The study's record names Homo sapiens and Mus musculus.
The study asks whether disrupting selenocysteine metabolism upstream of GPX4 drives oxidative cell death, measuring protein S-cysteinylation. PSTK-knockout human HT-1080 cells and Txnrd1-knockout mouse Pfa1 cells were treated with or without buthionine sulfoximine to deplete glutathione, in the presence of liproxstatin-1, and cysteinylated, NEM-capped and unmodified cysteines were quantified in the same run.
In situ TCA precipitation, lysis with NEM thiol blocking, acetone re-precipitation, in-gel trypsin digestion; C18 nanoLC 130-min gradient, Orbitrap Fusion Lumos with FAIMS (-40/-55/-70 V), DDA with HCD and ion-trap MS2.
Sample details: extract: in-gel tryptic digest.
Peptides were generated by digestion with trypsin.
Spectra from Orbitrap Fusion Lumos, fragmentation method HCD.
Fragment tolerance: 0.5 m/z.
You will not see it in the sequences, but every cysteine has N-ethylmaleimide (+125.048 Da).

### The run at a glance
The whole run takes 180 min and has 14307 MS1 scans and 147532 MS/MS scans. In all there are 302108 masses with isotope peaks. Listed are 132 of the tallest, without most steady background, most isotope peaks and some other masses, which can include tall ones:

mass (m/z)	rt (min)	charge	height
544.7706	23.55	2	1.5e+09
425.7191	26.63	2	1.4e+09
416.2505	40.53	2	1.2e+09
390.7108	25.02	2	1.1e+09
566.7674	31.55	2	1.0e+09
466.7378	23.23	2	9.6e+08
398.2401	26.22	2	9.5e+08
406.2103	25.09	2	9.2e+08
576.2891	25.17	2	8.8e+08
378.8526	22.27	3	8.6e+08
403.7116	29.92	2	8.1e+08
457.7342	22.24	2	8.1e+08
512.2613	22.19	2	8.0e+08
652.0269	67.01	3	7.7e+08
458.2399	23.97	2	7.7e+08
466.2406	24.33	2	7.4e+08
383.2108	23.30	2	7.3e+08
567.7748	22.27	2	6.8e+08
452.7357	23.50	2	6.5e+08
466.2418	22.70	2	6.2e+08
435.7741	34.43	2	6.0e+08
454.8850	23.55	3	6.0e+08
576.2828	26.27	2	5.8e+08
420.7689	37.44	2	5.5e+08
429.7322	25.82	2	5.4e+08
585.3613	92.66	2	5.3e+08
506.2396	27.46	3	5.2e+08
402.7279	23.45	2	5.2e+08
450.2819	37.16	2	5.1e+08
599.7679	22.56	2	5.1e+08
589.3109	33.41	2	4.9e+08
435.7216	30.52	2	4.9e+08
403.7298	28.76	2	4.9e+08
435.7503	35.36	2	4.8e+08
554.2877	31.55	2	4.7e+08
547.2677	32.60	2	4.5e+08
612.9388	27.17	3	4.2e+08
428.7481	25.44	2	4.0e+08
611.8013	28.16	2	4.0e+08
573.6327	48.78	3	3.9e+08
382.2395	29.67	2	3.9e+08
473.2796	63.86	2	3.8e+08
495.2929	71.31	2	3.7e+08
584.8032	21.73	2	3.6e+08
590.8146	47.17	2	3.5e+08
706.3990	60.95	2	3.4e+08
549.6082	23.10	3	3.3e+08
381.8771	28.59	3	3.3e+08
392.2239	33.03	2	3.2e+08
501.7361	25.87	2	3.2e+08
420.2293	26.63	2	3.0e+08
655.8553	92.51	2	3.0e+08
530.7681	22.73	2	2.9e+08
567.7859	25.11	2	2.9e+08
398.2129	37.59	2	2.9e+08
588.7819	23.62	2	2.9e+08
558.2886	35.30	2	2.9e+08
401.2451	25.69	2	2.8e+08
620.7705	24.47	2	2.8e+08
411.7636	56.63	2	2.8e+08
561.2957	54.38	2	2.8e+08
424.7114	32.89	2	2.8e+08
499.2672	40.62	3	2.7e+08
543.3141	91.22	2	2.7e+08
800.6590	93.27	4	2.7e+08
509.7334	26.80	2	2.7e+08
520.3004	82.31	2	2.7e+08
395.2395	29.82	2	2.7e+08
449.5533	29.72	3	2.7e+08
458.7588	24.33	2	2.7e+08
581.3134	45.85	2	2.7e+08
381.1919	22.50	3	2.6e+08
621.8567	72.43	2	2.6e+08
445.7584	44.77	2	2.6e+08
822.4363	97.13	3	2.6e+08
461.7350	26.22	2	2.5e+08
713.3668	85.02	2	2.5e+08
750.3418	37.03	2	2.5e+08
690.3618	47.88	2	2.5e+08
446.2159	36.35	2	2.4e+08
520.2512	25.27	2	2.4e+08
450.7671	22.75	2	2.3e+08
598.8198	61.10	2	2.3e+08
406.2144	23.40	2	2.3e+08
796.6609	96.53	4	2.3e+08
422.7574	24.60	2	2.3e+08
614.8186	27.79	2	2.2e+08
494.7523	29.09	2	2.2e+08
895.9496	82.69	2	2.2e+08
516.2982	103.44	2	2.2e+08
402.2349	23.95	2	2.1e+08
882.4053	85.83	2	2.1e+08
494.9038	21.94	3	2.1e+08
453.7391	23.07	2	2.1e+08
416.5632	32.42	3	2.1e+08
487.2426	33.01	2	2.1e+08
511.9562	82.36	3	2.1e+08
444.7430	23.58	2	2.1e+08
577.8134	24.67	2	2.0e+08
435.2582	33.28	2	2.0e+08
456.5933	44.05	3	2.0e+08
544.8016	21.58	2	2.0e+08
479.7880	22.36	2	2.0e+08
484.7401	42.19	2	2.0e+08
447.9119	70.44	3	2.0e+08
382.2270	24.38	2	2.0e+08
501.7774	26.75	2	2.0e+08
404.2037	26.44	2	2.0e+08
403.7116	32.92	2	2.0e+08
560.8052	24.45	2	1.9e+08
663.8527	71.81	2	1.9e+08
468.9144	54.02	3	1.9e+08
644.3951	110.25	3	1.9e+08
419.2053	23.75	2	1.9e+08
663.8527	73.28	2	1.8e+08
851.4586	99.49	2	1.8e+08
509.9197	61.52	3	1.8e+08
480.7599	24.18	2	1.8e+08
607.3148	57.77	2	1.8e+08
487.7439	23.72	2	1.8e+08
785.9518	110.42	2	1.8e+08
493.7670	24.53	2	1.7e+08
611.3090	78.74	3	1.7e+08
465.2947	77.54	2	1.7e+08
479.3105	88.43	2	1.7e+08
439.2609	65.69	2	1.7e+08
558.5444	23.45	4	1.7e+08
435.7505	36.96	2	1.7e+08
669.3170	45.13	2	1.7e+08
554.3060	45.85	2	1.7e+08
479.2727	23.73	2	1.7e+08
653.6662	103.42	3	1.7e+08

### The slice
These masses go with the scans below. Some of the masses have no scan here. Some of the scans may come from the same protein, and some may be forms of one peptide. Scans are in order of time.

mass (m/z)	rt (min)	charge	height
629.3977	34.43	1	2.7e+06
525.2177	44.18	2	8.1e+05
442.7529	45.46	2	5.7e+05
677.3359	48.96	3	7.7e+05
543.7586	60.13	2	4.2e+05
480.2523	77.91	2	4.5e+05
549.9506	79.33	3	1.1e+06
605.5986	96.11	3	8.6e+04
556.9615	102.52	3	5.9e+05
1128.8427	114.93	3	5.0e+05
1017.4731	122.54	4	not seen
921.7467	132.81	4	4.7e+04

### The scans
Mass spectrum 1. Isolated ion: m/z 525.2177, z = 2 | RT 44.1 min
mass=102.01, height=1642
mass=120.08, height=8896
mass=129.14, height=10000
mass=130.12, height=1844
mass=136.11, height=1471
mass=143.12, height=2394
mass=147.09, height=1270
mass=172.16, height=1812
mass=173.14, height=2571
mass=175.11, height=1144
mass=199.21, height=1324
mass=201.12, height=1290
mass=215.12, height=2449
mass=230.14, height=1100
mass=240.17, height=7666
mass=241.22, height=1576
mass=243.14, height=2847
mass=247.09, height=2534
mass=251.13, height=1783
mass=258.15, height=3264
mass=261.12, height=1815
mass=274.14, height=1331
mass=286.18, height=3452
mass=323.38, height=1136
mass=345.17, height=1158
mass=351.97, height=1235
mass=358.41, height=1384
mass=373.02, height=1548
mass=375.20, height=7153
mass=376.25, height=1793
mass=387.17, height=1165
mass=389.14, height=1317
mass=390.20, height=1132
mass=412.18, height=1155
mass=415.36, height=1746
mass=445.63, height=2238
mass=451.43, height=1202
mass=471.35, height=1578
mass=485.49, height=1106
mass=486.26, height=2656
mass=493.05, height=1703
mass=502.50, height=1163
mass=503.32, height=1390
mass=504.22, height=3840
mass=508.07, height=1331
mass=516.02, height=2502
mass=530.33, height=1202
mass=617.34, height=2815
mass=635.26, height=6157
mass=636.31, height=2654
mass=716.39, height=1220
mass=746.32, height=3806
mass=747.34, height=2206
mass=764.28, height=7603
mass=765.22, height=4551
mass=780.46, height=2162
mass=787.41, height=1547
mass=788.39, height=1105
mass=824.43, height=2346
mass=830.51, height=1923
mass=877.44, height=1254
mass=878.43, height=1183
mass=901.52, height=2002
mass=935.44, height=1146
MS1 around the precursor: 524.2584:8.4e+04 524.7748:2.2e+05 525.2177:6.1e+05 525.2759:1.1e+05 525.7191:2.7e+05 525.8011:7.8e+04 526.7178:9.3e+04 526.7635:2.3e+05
Peak annotations: 173.14 -> b2; 247.09 -> y1; 258.15 -> a3; 286.18 -> b3; 375.20 -> y2; 376.25 -> y2 M+1; 486.26 -> y3-H2O; 504.22 -> y3; 635.26 -> y4; 636.31 -> y4 M+1; 764.28 -> y5; 765.22 -> y5 M+1; 877.44 -> y6
Peptide call: DGLEMEKC
Chance of being right: 0.99
From: Translationally-controlled tumor protein (TPT1, P13693, Homo sapiens)

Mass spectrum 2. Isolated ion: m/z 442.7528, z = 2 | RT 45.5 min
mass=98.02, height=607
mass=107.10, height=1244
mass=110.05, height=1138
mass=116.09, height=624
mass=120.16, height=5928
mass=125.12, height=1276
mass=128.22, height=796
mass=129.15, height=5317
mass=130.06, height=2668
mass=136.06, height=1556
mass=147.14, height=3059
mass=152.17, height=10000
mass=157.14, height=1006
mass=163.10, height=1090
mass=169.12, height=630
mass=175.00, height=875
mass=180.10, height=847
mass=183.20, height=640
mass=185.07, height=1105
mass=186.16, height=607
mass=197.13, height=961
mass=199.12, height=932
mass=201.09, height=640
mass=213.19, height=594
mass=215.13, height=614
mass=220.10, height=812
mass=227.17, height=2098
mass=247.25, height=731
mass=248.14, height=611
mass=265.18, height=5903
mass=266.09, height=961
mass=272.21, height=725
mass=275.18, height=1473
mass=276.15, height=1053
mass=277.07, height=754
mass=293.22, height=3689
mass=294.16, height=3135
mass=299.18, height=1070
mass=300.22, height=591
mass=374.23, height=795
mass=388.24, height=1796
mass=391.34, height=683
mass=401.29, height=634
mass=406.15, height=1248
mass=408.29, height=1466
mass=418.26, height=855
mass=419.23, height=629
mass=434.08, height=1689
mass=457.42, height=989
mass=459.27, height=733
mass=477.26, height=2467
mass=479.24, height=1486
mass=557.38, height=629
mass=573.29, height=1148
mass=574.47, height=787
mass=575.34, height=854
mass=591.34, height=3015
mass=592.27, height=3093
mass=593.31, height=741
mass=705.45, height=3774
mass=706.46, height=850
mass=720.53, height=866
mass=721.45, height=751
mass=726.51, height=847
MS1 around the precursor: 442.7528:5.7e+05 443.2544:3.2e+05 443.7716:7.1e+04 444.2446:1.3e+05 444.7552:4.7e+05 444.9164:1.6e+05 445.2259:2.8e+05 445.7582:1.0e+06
Peak annotations: 110.05 -> Imm-H; 120.16 -> Imm-F; 129.15 -> y1-H2O; 147.14 -> y1; 152.17 -> a1; 180.10 -> b1; 265.18 -> a2; 275.18 -> b2-H2O; 293.22 -> b2; 388.24 -> b3-H2O; 406.15 -> b3; 408.29 -> y3; 459.27 -> b4-H2O; 477.26 -> b4; 479.24 -> y4; 573.29 -> b5-H2O; 575.34 -> y5-NH3; 591.34 -> b5; 592.27 -> y5; 593.31 -> y5 M+1; 705.45 -> y6; 706.46 -> y6 M+1
Peptide call: [+42.0106]-HILANFK
Chance of being right: 0.85
From: Translationally-controlled tumor protein (TPT1, P13693, Homo sapiens) (or a close relative)

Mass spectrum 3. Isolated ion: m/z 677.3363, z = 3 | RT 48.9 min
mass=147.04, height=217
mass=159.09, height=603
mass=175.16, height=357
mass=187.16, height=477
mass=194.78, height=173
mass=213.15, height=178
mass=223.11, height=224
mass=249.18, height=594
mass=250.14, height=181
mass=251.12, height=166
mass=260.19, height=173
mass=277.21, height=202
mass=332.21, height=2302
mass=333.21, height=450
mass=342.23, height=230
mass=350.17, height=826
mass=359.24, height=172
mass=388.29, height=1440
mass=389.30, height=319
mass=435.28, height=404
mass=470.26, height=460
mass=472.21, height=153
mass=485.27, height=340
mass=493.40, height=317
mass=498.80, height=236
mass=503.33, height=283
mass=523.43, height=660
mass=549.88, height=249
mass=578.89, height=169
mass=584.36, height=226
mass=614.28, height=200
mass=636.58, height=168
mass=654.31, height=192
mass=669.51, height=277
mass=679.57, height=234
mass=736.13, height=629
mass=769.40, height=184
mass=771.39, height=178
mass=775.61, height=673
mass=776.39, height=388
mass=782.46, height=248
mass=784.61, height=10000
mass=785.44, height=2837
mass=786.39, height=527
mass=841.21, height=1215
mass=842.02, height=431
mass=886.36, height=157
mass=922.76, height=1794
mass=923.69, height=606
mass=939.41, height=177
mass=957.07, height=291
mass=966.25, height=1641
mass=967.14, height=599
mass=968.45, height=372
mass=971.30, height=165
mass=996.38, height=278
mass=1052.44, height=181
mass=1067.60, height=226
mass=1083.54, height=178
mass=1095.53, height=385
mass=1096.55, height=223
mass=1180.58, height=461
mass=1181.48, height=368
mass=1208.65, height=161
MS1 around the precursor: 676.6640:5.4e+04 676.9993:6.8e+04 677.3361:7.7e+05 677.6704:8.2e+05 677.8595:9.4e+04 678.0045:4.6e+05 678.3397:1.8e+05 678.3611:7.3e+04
Peak annotations: 159.09 -> a2; 175.16 -> y1; 187.16 -> b2; 332.21 -> b3-H2O; 350.17 -> b3; 388.29 -> y3; 389.30 -> y3 M+1; 493.40 -> y9²⁺; 503.33 -> y4; 736.13 -> y13²⁺; 784.61 -> y14²⁺; 841.21 -> y15²⁺; 922.76 -> y16²⁺; 966.25 -> y17²⁺; 968.45 -> y9-NH3
Peptide call: VSYIPDEQIAQGPEN[+0.9840]GRR
Chance of being right: 0.90
From: Insulin-like growth factor 2 mRNA-binding protein 1 (IGF2BP1, Q9NZI8, Homo sapiens)

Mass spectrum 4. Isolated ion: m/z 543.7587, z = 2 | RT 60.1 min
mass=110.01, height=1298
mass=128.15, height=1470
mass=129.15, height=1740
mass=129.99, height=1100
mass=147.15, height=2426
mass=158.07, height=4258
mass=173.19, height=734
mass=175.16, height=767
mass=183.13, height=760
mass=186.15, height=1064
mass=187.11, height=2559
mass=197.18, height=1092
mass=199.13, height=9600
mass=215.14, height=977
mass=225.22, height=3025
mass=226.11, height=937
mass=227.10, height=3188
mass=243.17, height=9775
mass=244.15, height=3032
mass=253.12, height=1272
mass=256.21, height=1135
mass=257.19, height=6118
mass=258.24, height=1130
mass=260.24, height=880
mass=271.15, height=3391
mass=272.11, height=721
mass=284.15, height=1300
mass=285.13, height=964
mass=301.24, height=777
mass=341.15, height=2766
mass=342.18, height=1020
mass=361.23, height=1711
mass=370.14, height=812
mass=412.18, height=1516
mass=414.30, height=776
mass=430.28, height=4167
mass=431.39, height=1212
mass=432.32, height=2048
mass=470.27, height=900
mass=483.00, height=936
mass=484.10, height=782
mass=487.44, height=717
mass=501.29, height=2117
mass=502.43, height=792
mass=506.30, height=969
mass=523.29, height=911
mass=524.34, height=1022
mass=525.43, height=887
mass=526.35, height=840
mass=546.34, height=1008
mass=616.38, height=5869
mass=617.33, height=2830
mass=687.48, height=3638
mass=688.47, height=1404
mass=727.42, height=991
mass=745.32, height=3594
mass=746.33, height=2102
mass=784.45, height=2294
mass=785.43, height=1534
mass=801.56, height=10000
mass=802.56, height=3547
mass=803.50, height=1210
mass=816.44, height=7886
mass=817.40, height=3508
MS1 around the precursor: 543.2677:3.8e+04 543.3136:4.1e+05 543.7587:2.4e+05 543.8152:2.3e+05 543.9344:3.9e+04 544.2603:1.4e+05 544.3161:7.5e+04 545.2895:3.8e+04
Peak annotations: none made
Peptide call: none found

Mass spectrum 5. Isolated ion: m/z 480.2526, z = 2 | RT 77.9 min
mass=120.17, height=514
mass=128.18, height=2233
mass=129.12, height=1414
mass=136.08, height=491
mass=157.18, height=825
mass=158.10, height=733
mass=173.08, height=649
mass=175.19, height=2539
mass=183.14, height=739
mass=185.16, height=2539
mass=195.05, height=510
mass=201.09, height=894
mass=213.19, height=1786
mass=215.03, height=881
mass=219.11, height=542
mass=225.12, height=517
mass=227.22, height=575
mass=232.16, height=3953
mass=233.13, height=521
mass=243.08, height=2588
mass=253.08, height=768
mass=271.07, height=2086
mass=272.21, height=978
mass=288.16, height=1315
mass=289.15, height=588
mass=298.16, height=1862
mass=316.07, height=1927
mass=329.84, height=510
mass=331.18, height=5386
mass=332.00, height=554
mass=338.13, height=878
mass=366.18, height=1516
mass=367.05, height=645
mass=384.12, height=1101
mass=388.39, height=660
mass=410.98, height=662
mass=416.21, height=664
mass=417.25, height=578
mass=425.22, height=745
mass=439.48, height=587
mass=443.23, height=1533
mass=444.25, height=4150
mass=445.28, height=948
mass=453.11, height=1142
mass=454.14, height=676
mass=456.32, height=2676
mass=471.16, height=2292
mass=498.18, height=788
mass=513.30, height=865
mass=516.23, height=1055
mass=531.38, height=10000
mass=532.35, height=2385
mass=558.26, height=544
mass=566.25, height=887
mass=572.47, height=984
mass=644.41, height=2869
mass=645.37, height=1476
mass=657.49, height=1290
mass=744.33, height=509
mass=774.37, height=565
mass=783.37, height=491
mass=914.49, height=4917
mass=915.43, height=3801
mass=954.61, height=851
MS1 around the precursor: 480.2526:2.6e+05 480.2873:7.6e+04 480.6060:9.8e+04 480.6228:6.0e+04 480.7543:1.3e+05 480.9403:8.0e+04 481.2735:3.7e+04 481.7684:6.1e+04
Peak annotations: 175.19 -> y1; 201.09 -> a1; 232.16 -> y2; 288.16 -> a2; 298.16 -> b2-H2O; 316.07 -> b2; 331.18 -> y3; 366.18 -> y7²⁺; 444.25 -> y4; 445.28 -> y4 M+1; 471.16 -> precursor-H2O²⁺; 498.18 -> b4-H2O; 513.30 -> y5-H2O; 516.23 -> b4; 531.38 -> y5; 532.35 -> y5 M+1; 644.41 -> y6; 645.37 -> y6 M+1
Peptide call: CSLSLVGR
Chance of being right: 0.99
From: Four and a half LIM domains protein 2 (FHL2, Q14192, Homo sapiens)

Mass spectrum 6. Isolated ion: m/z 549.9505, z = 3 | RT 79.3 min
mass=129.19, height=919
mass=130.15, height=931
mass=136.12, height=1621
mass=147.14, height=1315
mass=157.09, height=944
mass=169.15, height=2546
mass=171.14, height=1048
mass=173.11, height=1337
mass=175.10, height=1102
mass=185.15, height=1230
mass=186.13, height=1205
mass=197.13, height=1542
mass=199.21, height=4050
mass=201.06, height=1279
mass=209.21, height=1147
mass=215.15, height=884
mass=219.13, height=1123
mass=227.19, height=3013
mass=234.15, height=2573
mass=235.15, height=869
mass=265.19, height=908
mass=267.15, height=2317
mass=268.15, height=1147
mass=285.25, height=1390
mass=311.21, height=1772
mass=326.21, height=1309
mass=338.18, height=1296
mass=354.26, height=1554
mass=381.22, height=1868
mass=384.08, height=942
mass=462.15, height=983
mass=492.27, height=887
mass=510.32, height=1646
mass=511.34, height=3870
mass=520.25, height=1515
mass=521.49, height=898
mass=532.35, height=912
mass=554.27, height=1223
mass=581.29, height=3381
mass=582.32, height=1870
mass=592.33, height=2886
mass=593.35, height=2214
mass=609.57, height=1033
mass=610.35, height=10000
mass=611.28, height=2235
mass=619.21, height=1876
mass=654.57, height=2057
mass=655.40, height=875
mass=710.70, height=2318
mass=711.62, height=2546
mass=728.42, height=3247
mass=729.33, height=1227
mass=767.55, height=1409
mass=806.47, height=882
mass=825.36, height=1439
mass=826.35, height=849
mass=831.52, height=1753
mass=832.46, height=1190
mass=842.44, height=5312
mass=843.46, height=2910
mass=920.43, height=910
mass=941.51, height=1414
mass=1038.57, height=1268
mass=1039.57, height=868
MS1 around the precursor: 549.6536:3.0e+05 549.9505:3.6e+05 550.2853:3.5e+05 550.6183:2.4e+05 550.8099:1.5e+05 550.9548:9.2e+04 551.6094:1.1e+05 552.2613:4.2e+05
Peak annotations: 130.15 -> y1-NH3; 147.14 -> y1; 171.14 -> b1; 234.15 -> y2; 267.15 -> b2-H2O; 285.25 -> b2; 354.26 -> a3 or b6²⁺; 381.22 -> y3; 492.27 -> y4-H2O; 510.32 -> y4; 511.34 -> b4; 520.25 -> y9²⁺; 581.29 -> y5; 592.33 -> b5-H2O; 610.35 -> b5; 611.28 -> b5 M+1; 728.42 -> y6; 729.33 -> y6 M+1; 806.47 -> b7; 825.36 -> y7-NH3; 826.35 -> y7-NH3 M+1; 842.44 -> y7; 843.46 -> y7 M+1; 920.43 -> b8; 941.51 -> y8; 1038.57 -> y9; 1039.57 -> y9 M+1
Peptide call: [+42.0106]-KNPEVPVNFAEFSK
Chance of being right: 0.90
From: High mobility group protein B3 (HMGB3, O15347, Homo sapiens)

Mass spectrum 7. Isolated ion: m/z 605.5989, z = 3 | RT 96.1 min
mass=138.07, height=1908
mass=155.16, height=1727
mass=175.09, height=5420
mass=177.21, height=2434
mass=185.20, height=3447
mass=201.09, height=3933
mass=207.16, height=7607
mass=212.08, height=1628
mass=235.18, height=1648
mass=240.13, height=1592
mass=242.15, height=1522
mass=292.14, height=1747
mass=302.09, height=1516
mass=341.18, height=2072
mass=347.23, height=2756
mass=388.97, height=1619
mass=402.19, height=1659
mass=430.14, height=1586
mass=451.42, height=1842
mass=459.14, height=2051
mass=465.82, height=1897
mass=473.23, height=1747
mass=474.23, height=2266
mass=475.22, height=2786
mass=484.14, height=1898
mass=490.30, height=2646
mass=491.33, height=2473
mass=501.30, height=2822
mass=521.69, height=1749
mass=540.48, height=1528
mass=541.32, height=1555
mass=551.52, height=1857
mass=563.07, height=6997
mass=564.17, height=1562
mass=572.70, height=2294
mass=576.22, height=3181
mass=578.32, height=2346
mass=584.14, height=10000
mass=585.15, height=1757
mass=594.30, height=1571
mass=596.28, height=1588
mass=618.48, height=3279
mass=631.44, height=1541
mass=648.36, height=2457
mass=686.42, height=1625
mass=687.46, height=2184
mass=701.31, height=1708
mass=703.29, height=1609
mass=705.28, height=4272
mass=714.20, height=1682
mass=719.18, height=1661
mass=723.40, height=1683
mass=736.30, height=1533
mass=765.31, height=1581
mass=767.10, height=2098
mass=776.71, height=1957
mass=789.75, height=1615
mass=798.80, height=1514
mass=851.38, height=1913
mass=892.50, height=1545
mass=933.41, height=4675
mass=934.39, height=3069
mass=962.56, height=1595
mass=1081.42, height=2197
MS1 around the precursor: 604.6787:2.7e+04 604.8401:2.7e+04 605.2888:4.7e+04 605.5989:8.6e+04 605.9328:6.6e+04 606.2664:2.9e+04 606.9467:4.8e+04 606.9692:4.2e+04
Peak annotations: 175.09 -> y1; 207.16 -> a2; 235.18 -> b2; 347.23 -> y3; 475.22 -> y4; 576.22 -> y5; 705.28 -> y6; 933.41 -> y7; 934.39 -> y7 M+1
Peptide call: SFPGFQAFCETQGDR
Chance of being right: 0.99
From: Exosome complex component 10 (EXOSC10, Q01780, Homo sapiens)

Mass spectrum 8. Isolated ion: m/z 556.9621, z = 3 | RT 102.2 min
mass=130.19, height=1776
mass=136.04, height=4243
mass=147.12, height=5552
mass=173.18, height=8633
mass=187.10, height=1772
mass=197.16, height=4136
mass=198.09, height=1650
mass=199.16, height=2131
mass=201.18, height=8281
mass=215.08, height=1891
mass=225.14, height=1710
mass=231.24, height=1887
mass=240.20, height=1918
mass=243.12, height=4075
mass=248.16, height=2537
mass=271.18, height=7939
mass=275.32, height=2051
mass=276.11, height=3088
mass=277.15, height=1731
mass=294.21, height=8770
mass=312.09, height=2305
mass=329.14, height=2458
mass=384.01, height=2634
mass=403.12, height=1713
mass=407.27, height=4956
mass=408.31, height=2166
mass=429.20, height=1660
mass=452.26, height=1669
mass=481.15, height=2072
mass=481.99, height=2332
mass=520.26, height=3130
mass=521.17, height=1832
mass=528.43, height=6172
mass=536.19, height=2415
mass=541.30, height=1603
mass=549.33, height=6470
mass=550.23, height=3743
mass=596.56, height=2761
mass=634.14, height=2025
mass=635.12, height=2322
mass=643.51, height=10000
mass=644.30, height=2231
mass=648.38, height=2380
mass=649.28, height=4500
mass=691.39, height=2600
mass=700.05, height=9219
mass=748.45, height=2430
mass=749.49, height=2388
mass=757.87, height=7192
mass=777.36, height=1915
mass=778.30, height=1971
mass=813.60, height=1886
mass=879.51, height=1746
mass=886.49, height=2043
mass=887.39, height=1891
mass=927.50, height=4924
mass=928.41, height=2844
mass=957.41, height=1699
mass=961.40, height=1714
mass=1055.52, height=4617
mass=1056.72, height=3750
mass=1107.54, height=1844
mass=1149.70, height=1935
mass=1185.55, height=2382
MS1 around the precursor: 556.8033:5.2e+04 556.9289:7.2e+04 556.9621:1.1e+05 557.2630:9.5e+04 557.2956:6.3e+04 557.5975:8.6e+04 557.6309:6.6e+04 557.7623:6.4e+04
Peak annotations: 136.04 -> Imm-Y; 147.12 -> y1; 243.12 -> a2; 271.18 -> b2; 276.11 -> y2-H2O; 294.21 -> y2; 407.27 -> y3; 429.20 -> b7²⁺; 520.26 -> y4; 528.43 -> y8²⁺; 643.51 -> y10²⁺; 649.28 -> y5; 700.05 -> y11²⁺; 748.45 -> y12-H2O²⁺; 757.87 -> y12²⁺; 927.50 -> y7; 928.41 -> y7 M+1; 1055.52 -> y8; 1056.72 -> y8 M+1
Peptide call: [+42.0106]-LDLTEKDYEILFK
Chance of being right: 0.80
From: Gamma-glutamyl hydrolase (GGH, Q92820, Homo sapiens), if the peptide is right

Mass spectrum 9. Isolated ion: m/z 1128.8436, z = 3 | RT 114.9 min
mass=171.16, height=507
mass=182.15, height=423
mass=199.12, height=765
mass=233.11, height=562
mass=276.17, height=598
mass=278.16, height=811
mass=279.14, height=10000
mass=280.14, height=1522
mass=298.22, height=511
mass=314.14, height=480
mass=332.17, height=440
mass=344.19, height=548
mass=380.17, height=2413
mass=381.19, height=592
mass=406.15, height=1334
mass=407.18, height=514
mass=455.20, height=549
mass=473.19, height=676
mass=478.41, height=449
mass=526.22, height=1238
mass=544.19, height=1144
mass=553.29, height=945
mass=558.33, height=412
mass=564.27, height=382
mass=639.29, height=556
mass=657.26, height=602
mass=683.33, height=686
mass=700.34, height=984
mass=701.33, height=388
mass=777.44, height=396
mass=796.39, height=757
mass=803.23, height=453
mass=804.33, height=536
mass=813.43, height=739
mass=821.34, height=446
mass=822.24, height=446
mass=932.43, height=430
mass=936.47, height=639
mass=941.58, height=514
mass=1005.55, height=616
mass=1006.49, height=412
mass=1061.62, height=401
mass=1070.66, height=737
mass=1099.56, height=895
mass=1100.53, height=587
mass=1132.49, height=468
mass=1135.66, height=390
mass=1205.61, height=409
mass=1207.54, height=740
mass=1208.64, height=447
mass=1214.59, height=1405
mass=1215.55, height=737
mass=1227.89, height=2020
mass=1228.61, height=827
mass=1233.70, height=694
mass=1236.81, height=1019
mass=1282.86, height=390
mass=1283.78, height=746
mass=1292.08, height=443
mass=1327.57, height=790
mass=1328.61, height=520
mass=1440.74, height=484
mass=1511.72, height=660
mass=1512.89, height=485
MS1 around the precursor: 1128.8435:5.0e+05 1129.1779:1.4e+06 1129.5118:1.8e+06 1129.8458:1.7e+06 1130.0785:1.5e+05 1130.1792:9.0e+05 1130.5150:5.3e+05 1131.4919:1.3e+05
Peak annotations: 182.15 -> y1; 278.16 -> b2; 279.14 -> y2; 380.17 -> y3; 381.19 -> y3 M+1; 406.15 -> b3; 407.18 -> b3 M+1; 553.29 -> b4; 683.33 -> b5-NH3; 700.34 -> b5; 701.33 -> b5 M+1; 796.39 -> b6-NH3; 813.43 -> b6; 936.47 -> y8; 1099.56 -> y9; 1100.53 -> y9 M+1; 1214.59 -> y10; 1215.55 -> y10 M+1; 1327.57 -> y11; 1328.61 -> y11 M+1; 1440.74 -> y12; 1511.72 -> y13; 1512.89 -> y13 M+1
Peptide call: NYQFFIGENM[+15.9949]NPDGMVALLDYREDGVTPY
Chance of being right: 0.70
Could also be: NYQFFIGENMNPDGM[+15.9949]VALLDYREDGVTPY (confidence 0.30)
The doubt is over which residue is modified.
From: Translationally-controlled tumor protein (TPT1, P13693, Homo sapiens)

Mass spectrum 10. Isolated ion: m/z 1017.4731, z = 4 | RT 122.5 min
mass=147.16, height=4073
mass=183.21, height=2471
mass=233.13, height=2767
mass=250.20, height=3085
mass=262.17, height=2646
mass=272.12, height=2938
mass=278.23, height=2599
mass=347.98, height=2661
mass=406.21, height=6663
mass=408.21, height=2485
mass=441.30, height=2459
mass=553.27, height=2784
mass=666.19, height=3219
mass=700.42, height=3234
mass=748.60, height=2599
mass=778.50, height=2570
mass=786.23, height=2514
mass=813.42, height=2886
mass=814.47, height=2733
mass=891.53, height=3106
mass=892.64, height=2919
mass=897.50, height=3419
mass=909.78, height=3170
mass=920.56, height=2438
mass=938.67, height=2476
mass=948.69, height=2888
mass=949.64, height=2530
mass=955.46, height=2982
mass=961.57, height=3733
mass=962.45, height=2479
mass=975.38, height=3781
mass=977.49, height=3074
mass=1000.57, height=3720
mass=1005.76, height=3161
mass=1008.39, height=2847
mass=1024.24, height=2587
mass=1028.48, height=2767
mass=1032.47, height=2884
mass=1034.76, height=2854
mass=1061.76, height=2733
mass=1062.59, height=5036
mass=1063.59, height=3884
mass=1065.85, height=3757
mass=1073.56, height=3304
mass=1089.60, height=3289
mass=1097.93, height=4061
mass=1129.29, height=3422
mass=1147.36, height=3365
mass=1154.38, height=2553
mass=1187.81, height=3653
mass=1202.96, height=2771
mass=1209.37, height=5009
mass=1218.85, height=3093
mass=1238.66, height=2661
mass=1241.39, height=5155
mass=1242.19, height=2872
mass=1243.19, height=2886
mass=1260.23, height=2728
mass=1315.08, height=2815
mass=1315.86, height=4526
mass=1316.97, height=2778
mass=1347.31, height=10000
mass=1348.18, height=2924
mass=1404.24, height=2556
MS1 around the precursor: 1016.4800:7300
Peak annotations: 147.16 -> y1; 250.20 -> a2; 278.23 -> b2; 406.21 -> b3; 441.30 -> y3; 553.27 -> b4; 700.42 -> b5; 813.42 -> b6; 891.53 -> y14²⁺; 961.57 -> y7; 962.45 -> y7 M+1; 1005.76 -> y16²⁺; 1062.59 -> y8; 1063.59 -> y8 M+1; 1097.93 -> y18²⁺; 1147.36 -> y19²⁺; 1218.85 -> y10; 1241.39 -> y21²⁺; 1347.31 -> y23²⁺; 1404.24 -> y24²⁺
Peptide call: NYQFFIGENM[+15.9949]NPDGMVALLDYREDGVTPYM[+15.9949]IFFK
Chance of being right: 0.98
From: Translationally-controlled tumor protein (TPT1, P13693, Homo sapiens)

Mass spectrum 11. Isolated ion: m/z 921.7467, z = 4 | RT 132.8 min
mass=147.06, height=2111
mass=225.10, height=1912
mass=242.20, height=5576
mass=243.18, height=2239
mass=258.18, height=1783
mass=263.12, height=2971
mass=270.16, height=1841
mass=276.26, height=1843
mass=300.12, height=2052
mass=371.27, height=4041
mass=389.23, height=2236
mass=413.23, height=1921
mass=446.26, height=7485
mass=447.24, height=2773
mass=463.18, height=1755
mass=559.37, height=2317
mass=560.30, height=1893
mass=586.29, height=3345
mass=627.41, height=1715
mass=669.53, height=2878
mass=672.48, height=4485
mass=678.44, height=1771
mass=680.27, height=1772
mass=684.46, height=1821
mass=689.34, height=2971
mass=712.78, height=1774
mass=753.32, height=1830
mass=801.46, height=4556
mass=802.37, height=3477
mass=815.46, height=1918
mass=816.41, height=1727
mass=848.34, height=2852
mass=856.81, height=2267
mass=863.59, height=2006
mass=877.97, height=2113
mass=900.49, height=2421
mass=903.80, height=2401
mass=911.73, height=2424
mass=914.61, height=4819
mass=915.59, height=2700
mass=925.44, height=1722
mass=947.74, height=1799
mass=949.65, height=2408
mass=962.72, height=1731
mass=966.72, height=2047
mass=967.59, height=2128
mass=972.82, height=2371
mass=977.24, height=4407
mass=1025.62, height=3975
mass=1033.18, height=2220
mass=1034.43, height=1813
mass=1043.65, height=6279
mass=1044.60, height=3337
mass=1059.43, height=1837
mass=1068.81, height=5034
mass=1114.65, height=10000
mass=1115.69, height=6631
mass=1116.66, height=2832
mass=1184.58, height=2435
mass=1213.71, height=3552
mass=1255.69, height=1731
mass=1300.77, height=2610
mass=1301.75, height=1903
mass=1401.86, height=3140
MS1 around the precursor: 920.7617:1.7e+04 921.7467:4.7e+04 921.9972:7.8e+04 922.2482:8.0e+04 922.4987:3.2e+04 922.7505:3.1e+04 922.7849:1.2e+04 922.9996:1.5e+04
Peak annotations: 147.06 -> y1; 242.20 -> b2; 258.18 -> y2-H2O; 276.26 -> y2; 371.27 -> b3; 389.23 -> y3; 446.26 -> y4; 447.24 -> y4 M+1; 559.37 -> y5; 586.29 -> b5; 672.48 -> y6; 801.46 -> y7; 914.61 -> y8; 915.59 -> y8 M+1; 925.44 -> b9; 967.59 -> b18-H2O²⁺; 1025.62 -> y9-H2O; 1033.18 -> b19²⁺; 1043.65 -> y9; 1044.60 -> y9 M+1; 1068.81 -> b20²⁺; 1114.65 -> y10; 1115.69 -> y10 M+1; 1213.71 -> y11; 1300.77 -> y12; 1301.75 -> y12 M+1; 1401.86 -> y13
Peptide call: LQESQPGNAVIDKETIDLLAFTSVAELELLGLEK
Chance of being right: 0.99
From: Splicing regulator SDE2 (SDE2, Q6IQ49, Homo sapiens)

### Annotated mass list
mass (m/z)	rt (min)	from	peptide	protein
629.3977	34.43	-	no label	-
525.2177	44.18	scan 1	DGLEMEKC	TPT1
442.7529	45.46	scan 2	[+42.0106]-HILANFK	TPT1 (or a close relative)
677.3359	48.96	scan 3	VSYIPDEQIAQGPEN[+0.9840]GRR	IGF2BP1
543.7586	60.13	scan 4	no label	-
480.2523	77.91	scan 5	CSLSLVGR	FHL2
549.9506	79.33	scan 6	[+42.0106]-KNPEVPVNFAEFSK	HMGB3
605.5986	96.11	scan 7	SFPGFQAFCETQGDR	EXOSC10
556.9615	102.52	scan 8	[+42.0106]-LDLTEKDYEILFK (uncertain)	GGH, if the peptide is right
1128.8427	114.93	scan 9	NYQFFIGENM[+15.9949]NPDGMVALLDYREDGVTPY (site uncertain)	TPT1
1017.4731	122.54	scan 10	NYQFFIGENM[+15.9949]NPDGMVALLDYREDGVTPYM[+15.9949]IFFK	TPT1
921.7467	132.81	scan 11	LQESQPGNAVIDKETIDLLAFTSVAELELLGLEK	SDE2

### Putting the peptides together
- Scans 1, 2, 9 and 10: 4 peptides of Translationally-controlled tumor protein (TPT1, P13693, Homo sapiens). These scans cover residues 124-172 of its 172 residues. 1 of the peptides could also come from a close relative.